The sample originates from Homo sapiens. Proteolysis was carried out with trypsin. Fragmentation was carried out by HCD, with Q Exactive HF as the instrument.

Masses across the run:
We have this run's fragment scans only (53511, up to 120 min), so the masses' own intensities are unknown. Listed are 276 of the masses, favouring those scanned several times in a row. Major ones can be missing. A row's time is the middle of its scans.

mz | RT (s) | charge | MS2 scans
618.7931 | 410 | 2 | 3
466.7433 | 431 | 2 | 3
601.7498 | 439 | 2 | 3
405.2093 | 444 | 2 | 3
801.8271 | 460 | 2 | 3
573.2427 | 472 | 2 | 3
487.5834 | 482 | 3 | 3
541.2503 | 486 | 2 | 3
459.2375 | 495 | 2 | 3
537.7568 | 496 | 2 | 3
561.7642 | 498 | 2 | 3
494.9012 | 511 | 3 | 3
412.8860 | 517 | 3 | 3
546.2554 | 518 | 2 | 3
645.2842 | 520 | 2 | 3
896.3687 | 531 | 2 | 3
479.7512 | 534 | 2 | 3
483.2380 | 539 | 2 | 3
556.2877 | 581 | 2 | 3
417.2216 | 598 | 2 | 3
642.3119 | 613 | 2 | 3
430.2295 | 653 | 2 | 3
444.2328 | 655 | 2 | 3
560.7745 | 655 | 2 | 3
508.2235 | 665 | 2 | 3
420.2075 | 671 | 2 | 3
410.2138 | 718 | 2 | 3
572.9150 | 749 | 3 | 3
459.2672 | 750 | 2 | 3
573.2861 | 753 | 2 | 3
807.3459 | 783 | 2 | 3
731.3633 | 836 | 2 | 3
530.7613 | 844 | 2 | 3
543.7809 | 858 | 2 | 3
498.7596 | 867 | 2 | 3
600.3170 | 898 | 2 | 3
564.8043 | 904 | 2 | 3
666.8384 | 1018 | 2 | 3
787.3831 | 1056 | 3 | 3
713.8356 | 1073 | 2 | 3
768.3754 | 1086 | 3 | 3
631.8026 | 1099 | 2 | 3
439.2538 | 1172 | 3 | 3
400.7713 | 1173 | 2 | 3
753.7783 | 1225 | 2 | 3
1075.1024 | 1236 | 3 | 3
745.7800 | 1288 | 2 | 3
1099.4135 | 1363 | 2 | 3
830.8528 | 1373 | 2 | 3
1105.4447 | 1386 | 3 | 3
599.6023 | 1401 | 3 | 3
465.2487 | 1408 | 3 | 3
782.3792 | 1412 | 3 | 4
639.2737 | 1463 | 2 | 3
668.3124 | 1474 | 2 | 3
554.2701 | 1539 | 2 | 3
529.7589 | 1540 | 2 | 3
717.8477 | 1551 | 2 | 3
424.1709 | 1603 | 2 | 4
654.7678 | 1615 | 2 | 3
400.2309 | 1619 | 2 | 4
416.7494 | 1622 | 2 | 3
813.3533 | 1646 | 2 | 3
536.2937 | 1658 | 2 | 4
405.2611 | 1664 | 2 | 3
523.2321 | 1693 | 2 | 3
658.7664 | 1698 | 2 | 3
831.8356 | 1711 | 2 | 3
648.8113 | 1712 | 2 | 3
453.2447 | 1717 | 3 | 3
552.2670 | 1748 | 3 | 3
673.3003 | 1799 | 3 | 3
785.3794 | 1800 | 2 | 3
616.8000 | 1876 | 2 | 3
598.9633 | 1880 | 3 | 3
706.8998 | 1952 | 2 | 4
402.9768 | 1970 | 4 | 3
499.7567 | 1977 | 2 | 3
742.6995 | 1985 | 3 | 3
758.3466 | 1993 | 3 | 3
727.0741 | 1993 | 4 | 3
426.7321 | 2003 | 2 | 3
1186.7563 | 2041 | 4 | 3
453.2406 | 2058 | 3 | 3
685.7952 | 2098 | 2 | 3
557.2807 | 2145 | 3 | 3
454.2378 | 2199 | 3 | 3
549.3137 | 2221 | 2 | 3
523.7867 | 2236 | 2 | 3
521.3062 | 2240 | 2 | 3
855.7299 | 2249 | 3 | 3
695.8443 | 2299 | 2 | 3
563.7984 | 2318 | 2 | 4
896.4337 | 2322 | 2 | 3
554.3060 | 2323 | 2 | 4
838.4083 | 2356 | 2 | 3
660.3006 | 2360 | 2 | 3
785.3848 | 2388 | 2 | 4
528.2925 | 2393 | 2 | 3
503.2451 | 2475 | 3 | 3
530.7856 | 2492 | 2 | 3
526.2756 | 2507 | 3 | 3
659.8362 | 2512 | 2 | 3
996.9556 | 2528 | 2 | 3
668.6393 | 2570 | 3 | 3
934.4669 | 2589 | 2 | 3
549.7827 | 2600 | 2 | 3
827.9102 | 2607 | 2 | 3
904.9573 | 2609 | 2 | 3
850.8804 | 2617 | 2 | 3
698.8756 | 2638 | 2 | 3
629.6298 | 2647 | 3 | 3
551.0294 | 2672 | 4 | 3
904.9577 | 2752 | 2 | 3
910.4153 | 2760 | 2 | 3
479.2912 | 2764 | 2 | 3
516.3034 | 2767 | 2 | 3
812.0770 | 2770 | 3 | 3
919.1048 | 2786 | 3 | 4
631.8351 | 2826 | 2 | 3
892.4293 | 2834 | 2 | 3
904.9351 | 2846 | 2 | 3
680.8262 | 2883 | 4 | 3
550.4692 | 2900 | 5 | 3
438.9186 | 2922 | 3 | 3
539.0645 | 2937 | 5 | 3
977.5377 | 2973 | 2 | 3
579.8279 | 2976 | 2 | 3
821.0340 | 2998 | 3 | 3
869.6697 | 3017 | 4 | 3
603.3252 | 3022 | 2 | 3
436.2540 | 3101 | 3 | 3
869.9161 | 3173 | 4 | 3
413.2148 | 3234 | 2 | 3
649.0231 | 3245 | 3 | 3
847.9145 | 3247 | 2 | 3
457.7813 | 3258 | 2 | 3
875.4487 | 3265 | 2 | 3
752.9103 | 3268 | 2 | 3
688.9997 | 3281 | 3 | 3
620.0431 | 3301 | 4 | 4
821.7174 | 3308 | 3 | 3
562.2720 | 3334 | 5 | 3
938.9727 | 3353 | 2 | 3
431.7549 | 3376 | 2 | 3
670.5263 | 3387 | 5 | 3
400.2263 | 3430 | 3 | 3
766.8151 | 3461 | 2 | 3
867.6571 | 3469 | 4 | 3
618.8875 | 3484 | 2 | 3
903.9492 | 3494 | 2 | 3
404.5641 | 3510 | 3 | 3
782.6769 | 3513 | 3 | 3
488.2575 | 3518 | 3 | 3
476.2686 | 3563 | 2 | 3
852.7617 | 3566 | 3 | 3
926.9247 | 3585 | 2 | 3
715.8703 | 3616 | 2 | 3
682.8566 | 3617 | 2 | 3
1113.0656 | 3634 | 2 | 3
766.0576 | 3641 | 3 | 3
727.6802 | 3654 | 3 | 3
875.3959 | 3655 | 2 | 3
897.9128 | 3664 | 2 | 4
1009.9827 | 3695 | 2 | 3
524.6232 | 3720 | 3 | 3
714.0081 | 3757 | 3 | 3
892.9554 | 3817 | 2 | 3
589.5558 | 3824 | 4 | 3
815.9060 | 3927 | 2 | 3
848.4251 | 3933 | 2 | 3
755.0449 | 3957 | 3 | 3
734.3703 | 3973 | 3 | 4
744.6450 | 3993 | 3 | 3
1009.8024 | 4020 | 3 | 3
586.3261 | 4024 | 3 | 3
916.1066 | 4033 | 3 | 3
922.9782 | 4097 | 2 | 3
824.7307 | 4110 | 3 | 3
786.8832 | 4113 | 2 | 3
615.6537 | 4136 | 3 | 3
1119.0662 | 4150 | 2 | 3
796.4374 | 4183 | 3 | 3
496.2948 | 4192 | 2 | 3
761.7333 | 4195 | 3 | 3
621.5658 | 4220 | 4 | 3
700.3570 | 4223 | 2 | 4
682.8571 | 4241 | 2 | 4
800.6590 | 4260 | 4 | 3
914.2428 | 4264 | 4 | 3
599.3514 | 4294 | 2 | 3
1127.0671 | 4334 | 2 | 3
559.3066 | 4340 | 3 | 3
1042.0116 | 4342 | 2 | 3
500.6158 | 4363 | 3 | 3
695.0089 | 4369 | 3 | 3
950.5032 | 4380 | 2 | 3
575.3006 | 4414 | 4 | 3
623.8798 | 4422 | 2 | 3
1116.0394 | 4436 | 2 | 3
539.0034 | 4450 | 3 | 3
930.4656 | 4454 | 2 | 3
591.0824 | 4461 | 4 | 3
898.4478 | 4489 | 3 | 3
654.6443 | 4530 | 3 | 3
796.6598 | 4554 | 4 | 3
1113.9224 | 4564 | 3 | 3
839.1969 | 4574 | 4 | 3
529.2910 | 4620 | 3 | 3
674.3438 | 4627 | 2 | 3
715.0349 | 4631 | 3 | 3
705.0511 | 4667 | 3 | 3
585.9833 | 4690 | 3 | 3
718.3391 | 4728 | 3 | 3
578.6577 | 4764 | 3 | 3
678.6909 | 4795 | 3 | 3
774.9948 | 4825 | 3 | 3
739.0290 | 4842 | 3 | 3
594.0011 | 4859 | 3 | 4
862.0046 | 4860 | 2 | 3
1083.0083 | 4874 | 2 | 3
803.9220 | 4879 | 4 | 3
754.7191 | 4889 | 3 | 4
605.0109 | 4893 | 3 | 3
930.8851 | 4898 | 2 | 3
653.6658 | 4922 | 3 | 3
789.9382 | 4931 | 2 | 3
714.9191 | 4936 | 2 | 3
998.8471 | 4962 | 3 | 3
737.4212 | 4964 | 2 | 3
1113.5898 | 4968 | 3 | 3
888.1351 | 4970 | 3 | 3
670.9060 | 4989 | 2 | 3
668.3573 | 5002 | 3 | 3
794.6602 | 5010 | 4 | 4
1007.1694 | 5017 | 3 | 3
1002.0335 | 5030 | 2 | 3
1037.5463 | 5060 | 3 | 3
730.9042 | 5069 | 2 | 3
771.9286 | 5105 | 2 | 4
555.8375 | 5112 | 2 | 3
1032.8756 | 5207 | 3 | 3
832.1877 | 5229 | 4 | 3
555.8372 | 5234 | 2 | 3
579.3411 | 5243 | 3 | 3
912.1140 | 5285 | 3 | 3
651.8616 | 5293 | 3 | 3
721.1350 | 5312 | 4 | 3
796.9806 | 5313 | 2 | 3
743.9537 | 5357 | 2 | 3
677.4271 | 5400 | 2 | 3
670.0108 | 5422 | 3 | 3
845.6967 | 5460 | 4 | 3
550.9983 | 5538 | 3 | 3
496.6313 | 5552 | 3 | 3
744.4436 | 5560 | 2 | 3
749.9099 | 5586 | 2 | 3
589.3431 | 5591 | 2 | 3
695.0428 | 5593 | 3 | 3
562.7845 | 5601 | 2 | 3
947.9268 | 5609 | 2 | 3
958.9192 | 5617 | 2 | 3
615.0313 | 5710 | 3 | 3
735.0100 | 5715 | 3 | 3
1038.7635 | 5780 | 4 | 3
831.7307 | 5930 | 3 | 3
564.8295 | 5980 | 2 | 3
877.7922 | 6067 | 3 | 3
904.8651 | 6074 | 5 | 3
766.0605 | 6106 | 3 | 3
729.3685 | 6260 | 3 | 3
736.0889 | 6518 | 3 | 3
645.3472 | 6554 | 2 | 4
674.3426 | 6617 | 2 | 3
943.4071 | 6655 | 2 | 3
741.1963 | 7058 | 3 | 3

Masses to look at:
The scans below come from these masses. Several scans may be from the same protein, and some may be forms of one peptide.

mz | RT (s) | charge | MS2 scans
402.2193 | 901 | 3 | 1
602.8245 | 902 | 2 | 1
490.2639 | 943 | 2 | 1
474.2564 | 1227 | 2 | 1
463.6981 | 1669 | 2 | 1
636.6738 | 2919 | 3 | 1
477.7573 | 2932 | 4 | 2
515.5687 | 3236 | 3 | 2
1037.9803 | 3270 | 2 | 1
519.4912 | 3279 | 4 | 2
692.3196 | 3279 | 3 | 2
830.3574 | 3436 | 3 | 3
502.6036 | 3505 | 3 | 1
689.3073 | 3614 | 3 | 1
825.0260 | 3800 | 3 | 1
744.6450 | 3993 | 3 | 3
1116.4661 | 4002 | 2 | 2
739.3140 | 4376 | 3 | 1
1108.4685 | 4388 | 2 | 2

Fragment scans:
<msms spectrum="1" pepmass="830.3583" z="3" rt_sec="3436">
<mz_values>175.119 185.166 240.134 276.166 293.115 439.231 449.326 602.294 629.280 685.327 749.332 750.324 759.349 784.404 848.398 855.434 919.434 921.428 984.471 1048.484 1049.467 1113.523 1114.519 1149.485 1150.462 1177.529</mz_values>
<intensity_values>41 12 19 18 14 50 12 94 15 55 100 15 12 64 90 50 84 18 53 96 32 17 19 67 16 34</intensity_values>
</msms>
Annotated peaks:
  175.12 y1
  240.13 b2-H2O
  276.17 y2
  293.12 internal-YE
  439.23 y3
  602.29 y4
  685.33 y5-CH4SO
  749.33 y5
  784.40 y6-CH4SO
  848.40 y6
  855.43 y7-CH4SO
  919.43 y7
  1048.48 y8
  1113.52 y9-CH4SO
  1114.52 y9-CH4SO iso1
  1149.49 b11
  1177.53 y9
Best hit: EKGNEAFNSGDYEEAVM[Oxidation]YYTR
Confidence in the match: 99%
Protein: Sperm-associated antigen 1 (SPAG1, Q07617)

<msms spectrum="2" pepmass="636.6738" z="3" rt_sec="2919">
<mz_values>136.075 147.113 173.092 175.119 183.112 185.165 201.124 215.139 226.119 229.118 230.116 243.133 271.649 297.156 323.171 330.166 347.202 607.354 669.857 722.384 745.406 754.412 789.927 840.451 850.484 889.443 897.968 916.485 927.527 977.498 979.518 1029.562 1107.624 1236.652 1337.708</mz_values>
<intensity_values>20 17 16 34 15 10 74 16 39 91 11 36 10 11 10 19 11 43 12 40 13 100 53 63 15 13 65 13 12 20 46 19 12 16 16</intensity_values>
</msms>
Annotated peaks:
  173.09 internal-TA
  175.12 y1
  201.12 a2
  215.14 internal-LT
  229.12 b2
  230.12 internal-TAG
  330.17 b3
  347.20 y3
  607.35 y5
  722.38 y6
  745.41 y13-H2O++
  754.41 y13++
  789.93 y14++
  840.45 y15++
  850.48 y7
  889.44 y16-NH3++
  897.97 y16++
  979.52 y8
  1107.62 y9
  1236.65 y10
  1337.71 y11
Best hit: IDTAGLTEKEKDFLATR
Confidence in the match: 99%
Protein: Sperm-associated antigen 1 (SPAG1, Q07617)

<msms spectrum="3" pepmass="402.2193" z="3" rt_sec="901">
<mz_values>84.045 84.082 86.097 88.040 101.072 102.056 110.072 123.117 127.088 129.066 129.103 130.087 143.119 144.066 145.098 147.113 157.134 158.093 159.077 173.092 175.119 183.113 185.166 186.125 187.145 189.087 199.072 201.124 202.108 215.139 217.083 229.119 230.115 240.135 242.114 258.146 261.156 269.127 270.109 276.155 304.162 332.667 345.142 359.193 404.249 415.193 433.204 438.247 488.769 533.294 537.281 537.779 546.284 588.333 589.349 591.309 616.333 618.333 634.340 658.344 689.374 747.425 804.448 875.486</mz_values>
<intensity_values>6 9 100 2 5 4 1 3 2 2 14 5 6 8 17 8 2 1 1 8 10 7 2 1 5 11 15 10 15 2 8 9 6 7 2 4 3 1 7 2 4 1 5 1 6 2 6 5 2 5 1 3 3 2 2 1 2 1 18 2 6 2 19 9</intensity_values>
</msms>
Compared with scan 2, this peptide measures about 703.36 Da lighter. The peaks in common include that scan's b2. Shifted by that mass, divided by the ion's charge: scan 2's y8 to 276.16 (y2 here), y10 to 533.29 (y4 here), y11 to 634.34 (y5 here), y14++ to 438.25 (y8++ here), y15++ to 488.77 (y9++ here).
Annotated peaks:
  84.05 immonium E-H2O
  84.08 immonium K-NH3
  86.10 immonium L/I
  88.04 immonium D
  101.07 internal-AG-CO
  102.06 immonium E
  129.07 internal-AG
  129.10 y1-H2O
  130.09 y1-NH3
  145.10 internal-TA-CO
  147.11 y1
  173.09 internal-TA
  187.15 internal-LT-CO
  189.09 internal-DT-CO
  199.07 internal-DT-H2O
  201.12 a2
  215.14 internal-LT
  217.08 internal-DT
  229.12 b2
  230.12 internal-TAG
  258.15 y2-H2O
  276.16 y2
  345.14 internal-DTAG
  359.19 internal-TEK
  404.25 y3
  438.25 y8++
  488.77 y9++
  533.29 y4
  537.28 y10-H2O++
  546.28 y10++
  616.33 y5-H2O
  634.34 y5
  747.43 y6
  804.45 y7
  875.49 y8
Best hit: IDTAGLTEKEK
Confidence in the match: 99%
Protein: Sperm-associated antigen 1 (SPAG1, Q07617)

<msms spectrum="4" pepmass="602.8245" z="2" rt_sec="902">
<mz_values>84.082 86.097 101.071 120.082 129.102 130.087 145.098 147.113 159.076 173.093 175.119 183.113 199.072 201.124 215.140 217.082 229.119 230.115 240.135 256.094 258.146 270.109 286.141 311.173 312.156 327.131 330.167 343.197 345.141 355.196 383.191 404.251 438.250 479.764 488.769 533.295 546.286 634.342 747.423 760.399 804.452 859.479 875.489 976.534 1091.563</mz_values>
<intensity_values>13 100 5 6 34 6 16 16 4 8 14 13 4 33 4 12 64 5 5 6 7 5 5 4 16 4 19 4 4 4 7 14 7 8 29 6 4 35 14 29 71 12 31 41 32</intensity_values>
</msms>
Same neutral mass as scan 3, in a different charge state and at about the same time. Recurring here: scan 3's y4, y5, y6, y7, y8, y8++, y9++ and y10++.
Annotated peaks:
  84.08 immonium K-NH3
  86.10 immonium L/I
  129.10 y1-H2O
  130.09 y1-NH3
  145.10 internal-TA-CO
  147.11 y1
  173.09 internal-TA
  199.07 internal-DT-H2O
  201.12 a2
  215.14 internal-LT
  217.08 internal-DT
  229.12 b2
  230.12 internal-TAG
  258.15 y2-H2O
  312.16 b3-H2O
  330.17 b3
  343.20 internal-TAGL
  345.14 internal-DTAG
  383.19 b4-H2O
  404.25 y3
  438.25 y8++
  479.76 y9-H2O++
  488.77 y9++
  533.30 y4
  546.29 y10++
  634.34 y5
  747.42 y6
  804.45 y7
  875.49 y8
  976.53 y9
  1091.56 y10
Best hit: IDTAGLTEKEK
Confidence in the match: 99%
Protein: Sperm-associated antigen 1 (SPAG1, Q07617)

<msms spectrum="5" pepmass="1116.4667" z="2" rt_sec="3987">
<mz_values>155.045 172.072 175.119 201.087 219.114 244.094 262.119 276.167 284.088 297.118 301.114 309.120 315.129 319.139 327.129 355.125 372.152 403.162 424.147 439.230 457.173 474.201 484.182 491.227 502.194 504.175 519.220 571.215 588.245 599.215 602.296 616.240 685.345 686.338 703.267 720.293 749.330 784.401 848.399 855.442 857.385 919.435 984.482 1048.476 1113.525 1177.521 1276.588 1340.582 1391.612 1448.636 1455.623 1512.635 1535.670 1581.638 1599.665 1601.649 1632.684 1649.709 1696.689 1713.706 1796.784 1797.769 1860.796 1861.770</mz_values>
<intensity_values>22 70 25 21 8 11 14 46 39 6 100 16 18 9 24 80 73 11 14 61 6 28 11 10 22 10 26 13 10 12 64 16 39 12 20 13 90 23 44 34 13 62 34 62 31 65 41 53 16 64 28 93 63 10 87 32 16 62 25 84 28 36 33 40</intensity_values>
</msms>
Compared with scan 1, this peptide measures about 257.13 Da lighter. Shared peaks include that scan's y2, y3, y4, y5, y6, y7, y8 and y9.
Annotated peaks:
  155.05 b2-NH3
  172.07 b2
  175.12 y1
  201.09 internal-EA
  219.11 internal-AF
  244.09 internal-NE
  262.12 internal-FN
  276.17 y2
  284.09 b3-NH3
  297.12 internal-NEA-H2O
  301.11 b3
  315.13 internal-NEA
  355.13 b4-NH3
  372.15 b4
  439.23 y3
  491.23 a5
  502.19 b5-NH3
  519.22 b5
  602.30 y4
  616.24 b6-NH3
  703.27 b7-NH3
  720.29 b7
  749.33 y5
  784.40 y6-CH4SO
  848.40 y6
  855.44 y7-CH4SO
  919.44 y7
  984.48 y8-CH4SO
  1048.48 y8
  1113.53 y9-CH4SO
  1177.52 y9
  1276.59 y10-CH4SO
  1340.58 y10
  1391.61 y11-CH4SO
  1448.64 y12-CH4SO
  1455.62 y11
  1512.64 y12
  1535.67 y13-CH4SO
  1599.67 y13
  1649.71 y14-CH4SO
  1696.69 y14-NH3
  1713.71 y14
  1796.78 y15-CH4SO
Best hit: GNEAFNSGDYEEAVM[Oxidation]YYTR
Confidence in the match: 99%
Protein: Sperm-associated antigen 1 (SPAG1, Q07617)

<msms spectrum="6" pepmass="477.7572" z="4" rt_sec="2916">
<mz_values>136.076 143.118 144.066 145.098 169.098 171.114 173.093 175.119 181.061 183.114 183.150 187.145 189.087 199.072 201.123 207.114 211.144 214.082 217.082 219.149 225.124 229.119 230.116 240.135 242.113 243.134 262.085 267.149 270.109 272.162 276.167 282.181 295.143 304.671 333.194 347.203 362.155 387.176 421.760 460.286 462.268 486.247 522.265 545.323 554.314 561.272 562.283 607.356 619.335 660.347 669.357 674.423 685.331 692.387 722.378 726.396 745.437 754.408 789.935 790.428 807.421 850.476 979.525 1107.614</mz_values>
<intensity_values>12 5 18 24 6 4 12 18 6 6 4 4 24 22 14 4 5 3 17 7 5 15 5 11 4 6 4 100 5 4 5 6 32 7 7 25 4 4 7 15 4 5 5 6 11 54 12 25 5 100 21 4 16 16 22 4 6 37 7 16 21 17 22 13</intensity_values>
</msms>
The same neutral mass as scan 2, in a different charge state and at about the same time. The peaks in common include that scan's y3, y5, y6, y7, y8, y9, y13++ and y14++.
Annotated peaks:
  175.12 y1
  201.12 a2
  229.12 b2
  230.12 internal-TAG
  272.16 internal-GLT
  276.17 y2
  347.20 y3
  460.29 y4
  554.31 y9++
  607.36 y5
  660.35 y11-H2O++
  669.36 y11++
  722.38 y6
  754.41 y13++
  789.94 y14++
  850.48 y7
  979.53 y8
  1107.61 y9
Best hit: IDTAGLTEKEKDFLATR
Confidence in the match: 99%
Protein: Sperm-associated antigen 1 (SPAG1, Q07617)

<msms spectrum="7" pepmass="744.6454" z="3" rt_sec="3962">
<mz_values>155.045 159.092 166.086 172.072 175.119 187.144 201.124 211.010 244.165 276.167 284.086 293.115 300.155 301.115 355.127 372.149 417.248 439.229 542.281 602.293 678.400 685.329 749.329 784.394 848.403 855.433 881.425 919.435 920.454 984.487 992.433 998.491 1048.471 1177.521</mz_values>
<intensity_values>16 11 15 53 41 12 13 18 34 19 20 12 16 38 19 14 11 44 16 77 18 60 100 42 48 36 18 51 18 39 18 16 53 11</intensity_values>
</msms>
Same neutral mass as scan 5, at another charge and at about the same time. Recurring here: scan 5's y2, y3, y4, y5, y6, y7, y8 and y9.
Annotated peaks:
  155.05 b2-NH3
  172.07 b2
  175.12 y1
  276.17 y2
  284.09 b3-NH3
  293.12 internal-YE
  300.16 internal-EAV
  301.12 b3
  355.13 b4-NH3
  372.15 b4
  439.23 y3
  602.29 y4
  685.33 y5-CH4SO
  749.33 y5
  848.40 y6
  855.43 y7-CH4SO
  919.44 y7
  1048.47 y8
  1177.52 y9
Best hit: GNEAFNSGDYEEAVM[Oxidation]YYTR
Confidence in the match: 99%
Protein: Sperm-associated antigen 1 (SPAG1, Q07617)

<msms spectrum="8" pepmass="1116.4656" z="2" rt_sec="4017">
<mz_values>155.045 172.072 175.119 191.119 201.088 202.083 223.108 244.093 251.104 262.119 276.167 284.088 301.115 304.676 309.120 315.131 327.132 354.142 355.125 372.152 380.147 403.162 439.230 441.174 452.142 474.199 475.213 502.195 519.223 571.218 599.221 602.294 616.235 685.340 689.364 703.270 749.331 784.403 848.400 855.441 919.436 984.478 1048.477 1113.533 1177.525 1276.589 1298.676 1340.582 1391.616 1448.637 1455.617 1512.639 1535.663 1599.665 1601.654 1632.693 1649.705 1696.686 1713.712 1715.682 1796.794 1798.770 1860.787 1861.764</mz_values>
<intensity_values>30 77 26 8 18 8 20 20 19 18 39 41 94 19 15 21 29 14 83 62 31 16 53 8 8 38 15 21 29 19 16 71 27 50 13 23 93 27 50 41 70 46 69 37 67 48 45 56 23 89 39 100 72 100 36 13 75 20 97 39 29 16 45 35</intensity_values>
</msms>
The same precursor as scan 5. Shared peaks include that scan's y7, y8, y9, y10, y11, y12, y13 and y14.
Annotated peaks:
  155.05 b2-NH3
  172.07 b2
  175.12 y1
  201.09 internal-EA
  202.08 internal-NS
  244.09 internal-NE
  262.12 internal-FN
  276.17 y2
  284.09 b3-NH3
  301.12 b3
  315.13 internal-NEA
  327.13 internal-YY
  354.14 b4-H2O
  355.13 b4-NH3
  372.15 b4
  439.23 y3
  502.20 b5-NH3
  519.22 b5
  602.29 y4
  616.24 b6-NH3
  703.27 b7-NH3
  749.33 y5
  784.40 y6-CH4SO
  848.40 y6
  855.44 y7-CH4SO
  919.44 y7
  984.48 y8-CH4SO
  1048.48 y8
  1177.53 y9
  1276.59 y10-CH4SO
  1340.58 y10
  1391.62 y11-CH4SO
  1448.64 y12-CH4SO
  1455.62 y11
  1512.64 y12
  1535.66 y13-CH4SO
  1599.67 y13
  1649.71 y14-CH4SO
  1696.69 y14-NH3
  1713.71 y14
  1860.79 y15
Best hit: GNEAFNSGDYEEAVM[Oxidation]YYTR
Confidence in the match: 99%
Protein: Sperm-associated antigen 1 (SPAG1, Q07617)

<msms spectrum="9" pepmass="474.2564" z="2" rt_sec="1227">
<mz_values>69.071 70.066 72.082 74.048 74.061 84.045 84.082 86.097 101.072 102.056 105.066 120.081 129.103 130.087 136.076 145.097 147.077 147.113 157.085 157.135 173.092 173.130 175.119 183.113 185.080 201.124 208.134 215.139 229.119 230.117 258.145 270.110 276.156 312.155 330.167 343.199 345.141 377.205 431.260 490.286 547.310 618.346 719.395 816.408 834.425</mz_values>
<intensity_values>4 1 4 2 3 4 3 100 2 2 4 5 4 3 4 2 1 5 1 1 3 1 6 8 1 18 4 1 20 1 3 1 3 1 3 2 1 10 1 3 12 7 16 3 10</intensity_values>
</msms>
Relative to scan 4, the neutral mass is about 257.14 Da lighter. The peaks in common include that scan's b2, b3 and y1. Shifted by that mass: scan 4's y4 to 276.16 (y2 here), y5 to 377.21 (y3 here), y6 to 490.29 (y4 here), y7 to 547.31 (y5 here), y8 to 618.35 (y6 here).
Annotated peaks:
  74.06 immonium T
  84.05 immonium E-H2O
  84.08 immonium K-NH3
  86.10 immonium L/I
  102.06 immonium E
  129.10 y1-H2O
  130.09 y1-NH3
  145.10 internal-TA-CO
  147.11 y1
  173.09 internal-TA
  201.12 a2
  215.14 internal-LT
  229.12 b2
  230.12 internal-TAG
  258.15 y2-H2O
  276.16 y2
  312.16 b3-H2O
  330.17 b3
  343.20 internal-TAGL
  345.14 internal-DTAG
  377.21 y3
  490.29 y4
  547.31 y5
  618.35 y6
  719.40 y7
  816.41 y8-H2O
  834.43 y8
Best hit: IDTAGLTEK
Confidence in the match: 99%
Protein: Sperm-associated antigen 1 (SPAG1, Q07617)

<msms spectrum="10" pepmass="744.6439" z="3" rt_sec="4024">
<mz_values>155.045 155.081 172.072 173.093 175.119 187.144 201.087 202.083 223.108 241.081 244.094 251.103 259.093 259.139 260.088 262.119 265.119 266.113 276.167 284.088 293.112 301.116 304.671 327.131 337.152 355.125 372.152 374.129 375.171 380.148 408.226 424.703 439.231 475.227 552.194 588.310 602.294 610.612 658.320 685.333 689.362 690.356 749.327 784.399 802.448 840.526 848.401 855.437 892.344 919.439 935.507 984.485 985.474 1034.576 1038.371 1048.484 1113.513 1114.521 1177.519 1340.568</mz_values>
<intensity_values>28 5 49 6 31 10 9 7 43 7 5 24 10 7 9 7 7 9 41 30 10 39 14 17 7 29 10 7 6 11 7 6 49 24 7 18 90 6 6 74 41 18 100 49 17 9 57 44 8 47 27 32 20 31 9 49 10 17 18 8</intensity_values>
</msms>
The same precursor as scan 7. Recurring here: scan 7's y2, y3, y4, y5, y6, y7, y8 and y9.
Annotated peaks:
  155.05 b2-NH3
  172.07 b2
  173.09 internal-EA-CO
  175.12 y1
  201.09 internal-EA
  202.08 internal-NS
  241.08 internal-EE-H2O
  244.09 internal-NE
  259.09 internal-EE
  259.14 y2-NH3
  260.09 internal-SGD
  262.12 internal-FN
  265.12 internal-YT
  276.17 y2
  284.09 b3-NH3
  293.11 internal-YE
  301.12 b3
  355.13 b4-NH3
  372.15 b4
  374.13 internal-NSGD
  375.17 y5++
  424.70 y6++
  439.23 y3
  602.29 y4
  685.33 y5-CH4SO
  749.33 y5
  784.40 y6-CH4SO
  848.40 y6
  855.44 y7-CH4SO
  892.34 b9
  919.44 y7
  984.49 y8-CH4SO
  1048.48 y8
  1177.52 y9
Best hit: GNEAFNSGDYEEAVM[Oxidation]YYTR
Confidence in the match: 99%
Protein: Sperm-associated antigen 1 (SPAG1, Q07617)

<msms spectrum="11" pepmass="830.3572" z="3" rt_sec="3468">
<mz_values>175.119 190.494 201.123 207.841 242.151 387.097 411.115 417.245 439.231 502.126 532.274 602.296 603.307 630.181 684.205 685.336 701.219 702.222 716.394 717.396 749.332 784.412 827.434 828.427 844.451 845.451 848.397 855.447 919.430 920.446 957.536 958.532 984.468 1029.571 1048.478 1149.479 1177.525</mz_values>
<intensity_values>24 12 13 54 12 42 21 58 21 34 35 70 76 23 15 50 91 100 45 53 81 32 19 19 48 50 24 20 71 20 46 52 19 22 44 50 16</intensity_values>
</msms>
Same precursor as scan 1. Shared peaks include that scan's y1, y3, y4, y5, y6, y7, y8 and y9.
Annotated peaks:
  175.12 y1
  439.23 y3
  602.30 y4
  685.34 y5-CH4SO
  749.33 y5
  848.40 y6
  919.43 y7
  1048.48 y8
  1149.48 b11
  1177.53 y9
Best hit: EKGNEAFNSGDYEEAVM[Oxidation]YYTR
Confidence in the match: 90%
Protein: Sperm-associated antigen 1 (SPAG1, Q07617)

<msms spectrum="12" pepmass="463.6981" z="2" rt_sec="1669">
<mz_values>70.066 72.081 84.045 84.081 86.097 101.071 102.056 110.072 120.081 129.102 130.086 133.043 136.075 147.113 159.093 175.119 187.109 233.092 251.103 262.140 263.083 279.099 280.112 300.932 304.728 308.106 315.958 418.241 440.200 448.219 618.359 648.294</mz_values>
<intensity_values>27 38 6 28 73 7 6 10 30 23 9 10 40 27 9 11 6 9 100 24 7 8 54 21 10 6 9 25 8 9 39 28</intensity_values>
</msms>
Annotated peaks:
  84.05 immonium E-H2O
  84.08 immonium K-NH3
  102.06 immonium E
  129.10 y1-H2O
  130.09 y1-NH3
  136.08 immonium Y
  147.11 y1
  159.09 immonium W
  251.10 a2
  262.14 y2
  279.10 b2
  448.22 y3
  648.29 y5
Best hit: DYAEWDK
Confidence in the match: 95%
Protein: Sperm-associated antigen 1 (SPAG1, Q07617)

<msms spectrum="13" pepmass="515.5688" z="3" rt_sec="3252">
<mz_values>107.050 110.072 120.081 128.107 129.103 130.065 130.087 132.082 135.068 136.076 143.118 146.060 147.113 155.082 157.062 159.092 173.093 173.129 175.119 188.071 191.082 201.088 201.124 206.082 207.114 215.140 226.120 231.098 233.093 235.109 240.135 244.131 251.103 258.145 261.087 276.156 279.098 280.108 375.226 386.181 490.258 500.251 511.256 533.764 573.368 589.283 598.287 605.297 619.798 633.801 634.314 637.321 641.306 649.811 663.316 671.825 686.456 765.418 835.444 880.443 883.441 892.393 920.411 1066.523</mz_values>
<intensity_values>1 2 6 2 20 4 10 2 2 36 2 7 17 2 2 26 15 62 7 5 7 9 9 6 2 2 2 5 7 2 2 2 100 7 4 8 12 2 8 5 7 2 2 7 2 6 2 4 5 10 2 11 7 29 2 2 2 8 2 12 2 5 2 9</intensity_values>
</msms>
Against scan 12, the neutral mass is about 618.30 Da heavier. Recurring here: scan 12's b2 and y1. Shifted by that mass: that scan's y2 to 880.44 (y7 here), y3 to 1066.52 (y8 here).
Annotated peaks:
  120.08 immonium F
  129.10 y1-H2O
  130.09 y1-NH3
  136.08 immonium Y
  147.11 y1
  159.09 immonium W
  173.09 internal-AE-CO
  201.09 internal-AE
  207.11 internal-YA-CO
  235.11 internal-YA
  244.13 internal-DK
  251.10 a2
  258.15 y2-H2O
  261.09 b2-H2O
  276.16 y2
  279.10 b2
  375.23 y3
  490.26 y4
  533.76 y8++
  589.28 y9-H2O++
  598.29 y9++
  633.80 y10++
  637.32 y5
  765.42 y6
  880.44 y7
  1066.52 y8
Best hit: DYAEWDKFDVEK
Confidence in the match: 99%
Protein: Sperm-associated antigen 1 (SPAG1, Q07617)

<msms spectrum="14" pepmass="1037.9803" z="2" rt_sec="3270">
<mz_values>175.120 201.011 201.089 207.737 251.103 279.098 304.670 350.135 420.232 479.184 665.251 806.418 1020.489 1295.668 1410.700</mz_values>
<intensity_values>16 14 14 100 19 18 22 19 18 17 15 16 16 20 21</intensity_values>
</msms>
Relative to scan 13, the neutral mass is about 530.26 Da heavier. Recurring here: that scan's b2. Moved by the same mass: scan 13's y2 to 806.42 (y6 here), y6 to 1295.67 (y10 here), y7 to 1410.70 (y11 here).
Annotated peaks:
  201.09 internal-AE
  251.10 a2
  279.10 b2
  350.14 b3
  420.23 y3
  479.18 b4
  665.25 b5
  806.42 y6
  1020.49 y8
  1295.67 y10
  1410.70 y11
Best hit: DYAEWDKFDVEKEC[Carbamidomethyl]LK
Confidence in the match: 99%
Protein: Sperm-associated antigen 1 (SPAG1, Q07617)

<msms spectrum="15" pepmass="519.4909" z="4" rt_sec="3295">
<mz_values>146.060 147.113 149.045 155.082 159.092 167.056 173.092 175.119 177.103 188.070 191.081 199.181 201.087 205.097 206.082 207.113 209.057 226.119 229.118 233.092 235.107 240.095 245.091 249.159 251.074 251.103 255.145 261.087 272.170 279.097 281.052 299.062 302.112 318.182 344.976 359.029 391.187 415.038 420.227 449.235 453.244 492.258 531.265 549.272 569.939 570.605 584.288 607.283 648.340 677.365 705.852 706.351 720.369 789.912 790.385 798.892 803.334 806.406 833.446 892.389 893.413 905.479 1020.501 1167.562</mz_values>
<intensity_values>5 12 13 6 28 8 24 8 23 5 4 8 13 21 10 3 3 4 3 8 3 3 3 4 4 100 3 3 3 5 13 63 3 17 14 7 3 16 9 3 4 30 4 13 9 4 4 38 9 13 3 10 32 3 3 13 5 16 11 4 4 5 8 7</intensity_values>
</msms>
The same neutral mass as scan 14, in a different charge state and at about the same time. The peaks in common include scan 14's b2, y3, y6 and y8.
Annotated peaks:
  147.11 y1
  159.09 immonium W
  251.10 a2
  261.09 b2-H2O
  279.10 b2
  420.23 y3
  453.24 y7++
  531.27 y4-H2O
  549.27 y4
  584.29 y9++
  648.34 y10++
  677.37 y5
  705.85 y11++
  790.39 y12-NH3++
  798.89 y12++
  806.41 y6
  905.48 y7
  1020.50 y8
  1167.56 y9
Best hit: DYAEWDKFDVEKEC[Carbamidomethyl]LK
Confidence in the match: 99%
Protein: Sperm-associated antigen 1 (SPAG1, Q07617)

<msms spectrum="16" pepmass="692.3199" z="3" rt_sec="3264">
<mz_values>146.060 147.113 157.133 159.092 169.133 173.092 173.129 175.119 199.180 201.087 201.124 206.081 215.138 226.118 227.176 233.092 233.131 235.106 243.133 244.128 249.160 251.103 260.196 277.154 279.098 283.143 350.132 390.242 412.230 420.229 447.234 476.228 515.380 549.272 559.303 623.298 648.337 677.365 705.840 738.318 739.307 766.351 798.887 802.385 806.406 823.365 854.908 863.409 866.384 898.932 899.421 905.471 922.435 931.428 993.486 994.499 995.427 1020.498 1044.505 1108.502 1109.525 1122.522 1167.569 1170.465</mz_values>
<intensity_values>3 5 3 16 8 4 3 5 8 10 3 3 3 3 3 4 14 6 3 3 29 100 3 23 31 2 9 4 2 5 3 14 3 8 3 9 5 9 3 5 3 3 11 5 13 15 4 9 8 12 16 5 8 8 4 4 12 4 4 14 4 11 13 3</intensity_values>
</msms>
The same neutral mass as scan 15, at another charge. Shared peaks include scan 15's y5, y6, y7, y8, y9, y10++, y11++ and y12++.
Annotated peaks:
  147.11 y1
  159.09 immonium W
  173.09 internal-AE-CO
  201.09 internal-AE
  235.11 internal-YA
  244.13 internal-DK
  251.10 a2
  260.20 y2
  279.10 b2
  350.13 b3
  420.23 y3
  549.27 y4
  648.34 y10++
  677.37 y5
  705.84 y11++
  798.89 y12++
  806.41 y6
  854.91 y13-NH3++
  863.41 y13++
  898.93 y14++
  905.47 y7
  1020.50 y8
  1167.57 y9
  1170.47 b9
Best hit: DYAEWDKFDVEKEC[Carbamidomethyl]LK
Confidence in the match: 99%
Protein: Sperm-associated antigen 1 (SPAG1, Q07617)

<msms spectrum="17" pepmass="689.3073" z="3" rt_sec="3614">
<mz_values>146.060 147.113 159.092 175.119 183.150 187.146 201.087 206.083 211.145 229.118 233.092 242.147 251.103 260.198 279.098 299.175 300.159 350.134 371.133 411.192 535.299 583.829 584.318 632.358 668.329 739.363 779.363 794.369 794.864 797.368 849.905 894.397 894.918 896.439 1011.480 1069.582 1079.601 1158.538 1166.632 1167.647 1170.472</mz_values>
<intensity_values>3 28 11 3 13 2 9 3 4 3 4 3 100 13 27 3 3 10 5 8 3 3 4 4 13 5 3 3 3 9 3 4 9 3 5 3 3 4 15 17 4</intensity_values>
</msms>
Compared with scan 15, the neutral mass is about 9.03 Da lighter. The peaks in common include scan 15's b2 and y1. Moved by the same mass: scan 15's y3 to 411.19, y5 to 668.33, y6 to 797.37, y7 to 896.44, y8 to 1011.48.
Annotated peaks:
  147.11 y1
  159.09 immonium W
  201.09 internal-AE
  229.12 internal-VE
  251.10 a2
  260.20 y2
  279.10 b2
  350.13 b3
  411.19 y3
  668.33 y5
  779.36 y6-H2O
  794.37 y12++
  794.86 y12++ iso1
  797.37 y6
  896.44 y7
  1011.48 y8
  1158.54 y9
  1170.47 b9
Best hit: DYAEWDKFDVEKEC[Trioxidation]LK
Confidence in the match: 90%
Protein: Sperm-associated antigen 1 (SPAG1, Q07617)

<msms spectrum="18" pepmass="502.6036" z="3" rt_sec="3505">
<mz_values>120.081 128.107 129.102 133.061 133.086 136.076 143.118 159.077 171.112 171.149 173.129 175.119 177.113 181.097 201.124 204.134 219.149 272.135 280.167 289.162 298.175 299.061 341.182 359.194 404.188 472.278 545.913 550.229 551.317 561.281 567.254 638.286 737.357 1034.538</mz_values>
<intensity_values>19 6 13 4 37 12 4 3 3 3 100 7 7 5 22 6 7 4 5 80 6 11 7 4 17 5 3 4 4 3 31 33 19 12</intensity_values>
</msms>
Annotated peaks:
  136.08 immonium Y
  143.12 internal-VA-CO
  159.08 internal-SA
  171.11 internal-VA
  173.13 a2
  175.12 y1
  201.12 b2
  272.14 y2-NH3
  280.17 internal-PTV-H2O
  289.16 y2
  298.18 internal-PTV
  341.18 b4-H2O
  359.19 b4
  404.19 y3
  472.28 b5
  550.23 y4-NH3
  551.32 b6-H2O
  567.25 y4
  638.29 y5
  737.36 y6
  1034.54 y9
Best hit: SISALPTVVAYN[Deamidated]NR
Confidence in the match: 99%
Protein: Sperm-associated antigen 1 (SPAG1, Q07617)

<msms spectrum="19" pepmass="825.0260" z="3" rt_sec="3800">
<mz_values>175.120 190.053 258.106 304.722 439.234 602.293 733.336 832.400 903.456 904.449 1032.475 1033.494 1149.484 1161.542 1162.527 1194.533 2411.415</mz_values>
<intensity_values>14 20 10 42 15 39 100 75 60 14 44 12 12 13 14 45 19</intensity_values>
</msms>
Relative to scan 11, this peptide measures about 15.99 Da lighter. The peaks in common include that scan's b11, y1, y3 and y4. Moved by the same mass: that scan's y5 to 733.34, y6 to 832.40, y7 to 903.46, y8 to 1032.48, y9 to 1161.54.
Annotated peaks:
  175.12 y1
  439.23 y3
  602.29 y4
  733.34 y5
  832.40 y6
  903.46 y7
  1032.48 y8
  1149.48 b11
  1161.54 y9
Best hit: EKGNEAFNSGDYEEAVMYYTR
Confidence in the match: 90%
Protein: Sperm-associated antigen 1 (SPAG1, Q07617)

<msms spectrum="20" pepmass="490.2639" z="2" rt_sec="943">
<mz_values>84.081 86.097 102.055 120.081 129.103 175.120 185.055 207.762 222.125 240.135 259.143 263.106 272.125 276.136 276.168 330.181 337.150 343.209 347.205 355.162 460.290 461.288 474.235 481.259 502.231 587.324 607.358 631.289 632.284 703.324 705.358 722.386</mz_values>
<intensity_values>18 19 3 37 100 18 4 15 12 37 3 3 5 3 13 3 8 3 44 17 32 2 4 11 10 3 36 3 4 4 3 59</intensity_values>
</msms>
Relative to scan 2, this peptide measures about 928.49 Da lighter. Recurring here: that scan's y1, y3, y5 and y6.
Annotated peaks:
  84.08 immonium K-NH3
  86.10 immonium L/I
  102.06 a1
  120.08 immonium F
  175.12 y1
  240.14 b2-H2O
  259.14 y2-NH3
  263.11 internal-DF
  276.17 y2
  330.18 y3-NH3
  347.21 y3
  355.16 b3-H2O
  460.29 y4
  481.26 prec-H2O++
  502.23 b4-H2O
  607.36 y5
  705.36 y6-NH3
  722.39 y6
Best hit: EKDFLATR
Confidence in the match: 99%
Protein: Sperm-associated antigen 1 (SPAG1, Q07617)

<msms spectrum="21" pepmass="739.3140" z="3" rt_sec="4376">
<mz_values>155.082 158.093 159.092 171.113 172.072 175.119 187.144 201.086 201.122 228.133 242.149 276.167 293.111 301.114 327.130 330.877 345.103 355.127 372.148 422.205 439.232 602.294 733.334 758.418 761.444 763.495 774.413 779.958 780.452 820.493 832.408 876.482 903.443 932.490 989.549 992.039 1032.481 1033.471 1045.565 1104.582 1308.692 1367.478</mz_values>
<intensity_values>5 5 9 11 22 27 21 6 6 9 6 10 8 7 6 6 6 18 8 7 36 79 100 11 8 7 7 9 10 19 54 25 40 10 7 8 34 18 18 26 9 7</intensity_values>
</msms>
Against scan 10, the neutral mass is about 15.99 Da lighter. Recurring here: scan 10's b2, b3, b4, y1, y2, y3 and y4. Moved by the same mass: scan 10's y5 to 733.33, y6 to 832.41, y7 to 903.44, y8 to 1032.48.
Annotated peaks:
  158.09 y1-NH3
  171.11 internal-AV
  172.07 b2
  175.12 y1
  201.09 internal-EA
  276.17 y2
  293.11 internal-YE
  301.11 b3
  355.13 b4-NH3
  372.15 b4
  422.21 y3-NH3
  439.23 y3
  602.29 y4
  733.33 y5
  832.41 y6
  903.44 y7
  1032.48 y8
Best hit: GNEAFNSGDYEEAVMYYTR
Confidence in the match: 99%
Protein: Sperm-associated antigen 1 (SPAG1, Q07617)

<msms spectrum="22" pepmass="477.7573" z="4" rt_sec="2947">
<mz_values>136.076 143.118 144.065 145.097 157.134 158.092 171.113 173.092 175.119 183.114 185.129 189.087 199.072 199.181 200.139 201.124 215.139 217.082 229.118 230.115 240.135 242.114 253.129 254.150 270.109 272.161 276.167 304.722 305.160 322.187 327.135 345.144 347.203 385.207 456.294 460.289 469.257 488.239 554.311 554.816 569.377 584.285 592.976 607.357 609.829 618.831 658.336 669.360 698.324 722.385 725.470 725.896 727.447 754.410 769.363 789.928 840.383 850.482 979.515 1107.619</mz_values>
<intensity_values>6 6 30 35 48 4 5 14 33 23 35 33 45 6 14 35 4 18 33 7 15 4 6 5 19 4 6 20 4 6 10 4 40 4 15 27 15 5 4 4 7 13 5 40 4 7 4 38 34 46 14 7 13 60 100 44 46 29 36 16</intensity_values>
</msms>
Same precursor as scan 6. Recurring here: that scan's y6, y7, y8, y9, y9++, y11++, y13++ and y14++.
Annotated peaks:
  143.12 internal-GL-CO
  145.10 internal-TA-CO
  157.13 internal-LA-CO
  158.09 y1-NH3
  171.11 internal-GL
  173.09 internal-TA
  175.12 y1
  185.13 internal-LA
  189.09 internal-DT-CO
  199.07 internal-DT-H2O
  201.12 a2
  215.14 internal-LT
  217.08 internal-DT
  229.12 b2
  230.12 internal-TAG
  254.15 internal-GLT-H2O
  272.16 internal-GLT
  276.17 y2
  345.14 internal-DTAG
  347.20 y3
  460.29 y4
  488.24 internal-TEKE
  554.31 y9++
  554.82 y9++ iso1
  607.36 y5
  609.83 y10-H2O++
  618.83 y10++
  669.36 y11++
  722.39 y6
  725.90 y12++
  754.41 y13++
  789.93 y14++
  850.48 y7
  979.52 y8
  1107.62 y9
Best hit: IDTAGLTEKEKDFLATR
Confidence in the match: 99%
Protein: Sperm-associated antigen 1 (SPAG1, Q07617)

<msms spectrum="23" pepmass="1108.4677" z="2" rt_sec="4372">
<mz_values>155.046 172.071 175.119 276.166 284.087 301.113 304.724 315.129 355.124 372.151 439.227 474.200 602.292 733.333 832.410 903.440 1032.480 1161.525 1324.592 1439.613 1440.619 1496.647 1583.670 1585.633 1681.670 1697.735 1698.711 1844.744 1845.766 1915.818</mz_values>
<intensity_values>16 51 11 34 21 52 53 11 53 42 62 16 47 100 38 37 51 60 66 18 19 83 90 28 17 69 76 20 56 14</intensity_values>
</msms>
The same neutral mass as scan 21, in a different charge state and at about the same time. The peaks in common include scan 21's y1, y2, y3, y4, y5, y6, y7 and y8.
Annotated peaks:
  155.05 b2-NH3
  172.07 b2
  175.12 y1
  276.17 y2
  284.09 b3-NH3
  301.11 b3
  315.13 internal-NEA
  355.12 b4-NH3
  372.15 b4
  439.23 y3
  602.29 y4
  733.33 y5
  832.41 y6
  903.44 y7
  1032.48 y8
  1161.53 y9
  1324.59 y10
  1439.61 y11
  1440.62 y11 iso1
  1496.65 y12
  1583.67 y13
  1915.82 y16
Best hit: GNEAFNSGDYEEAVMYYTR
Confidence in the match: 99%
Protein: Sperm-associated antigen 1 (SPAG1, Q07617)

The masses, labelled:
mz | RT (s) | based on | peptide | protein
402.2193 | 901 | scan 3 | IDTAGLTEKEK | SPAG1
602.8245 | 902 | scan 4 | IDTAGLTEKEK | SPAG1
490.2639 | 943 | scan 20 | EKDFLATR | SPAG1
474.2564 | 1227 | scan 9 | IDTAGLTEK | SPAG1
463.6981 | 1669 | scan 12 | DYAEWDK | SPAG1
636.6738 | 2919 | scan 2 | IDTAGLTEKEKDFLATR | SPAG1
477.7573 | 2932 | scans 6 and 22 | IDTAGLTEKEKDFLATR | SPAG1
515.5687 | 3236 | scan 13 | DYAEWDKFDVEK | SPAG1
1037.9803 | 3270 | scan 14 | DYAEWDKFDVEKEC[Carbamidomethyl]LK | SPAG1
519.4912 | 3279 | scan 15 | DYAEWDKFDVEKEC[Carbamidomethyl]LK | SPAG1
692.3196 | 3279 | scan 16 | DYAEWDKFDVEKEC[Carbamidomethyl]LK | SPAG1
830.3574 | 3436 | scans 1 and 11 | EKGNEAFNSGDYEEAVM[Oxidation]YYTR | SPAG1
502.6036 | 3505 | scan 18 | SISALPTVVAYN[Deamidated]NR | SPAG1
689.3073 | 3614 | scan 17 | DYAEWDKFDVEKEC[Trioxidation]LK | SPAG1
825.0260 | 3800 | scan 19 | EKGNEAFNSGDYEEAVMYYTR | SPAG1
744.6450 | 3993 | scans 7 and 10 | GNEAFNSGDYEEAVM[Oxidation]YYTR | SPAG1
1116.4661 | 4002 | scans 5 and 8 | GNEAFNSGDYEEAVM[Oxidation]YYTR | SPAG1
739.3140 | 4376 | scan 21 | GNEAFNSGDYEEAVMYYTR | SPAG1
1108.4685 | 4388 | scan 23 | GNEAFNSGDYEEAVMYYTR | SPAG1

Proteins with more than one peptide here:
- Scans 1, 2, 3, 4, 5, 6, 7, 8, 9, 10, 11, 12, 13, 14, 15, 16, 17, 18, 19, 20, 21, 22 and 23: 10 peptides of Sperm-associated antigen 1 (SPAG1, Q07617). These scans cover residues 157-172, 195-211 and 214-248 of its 926 residues.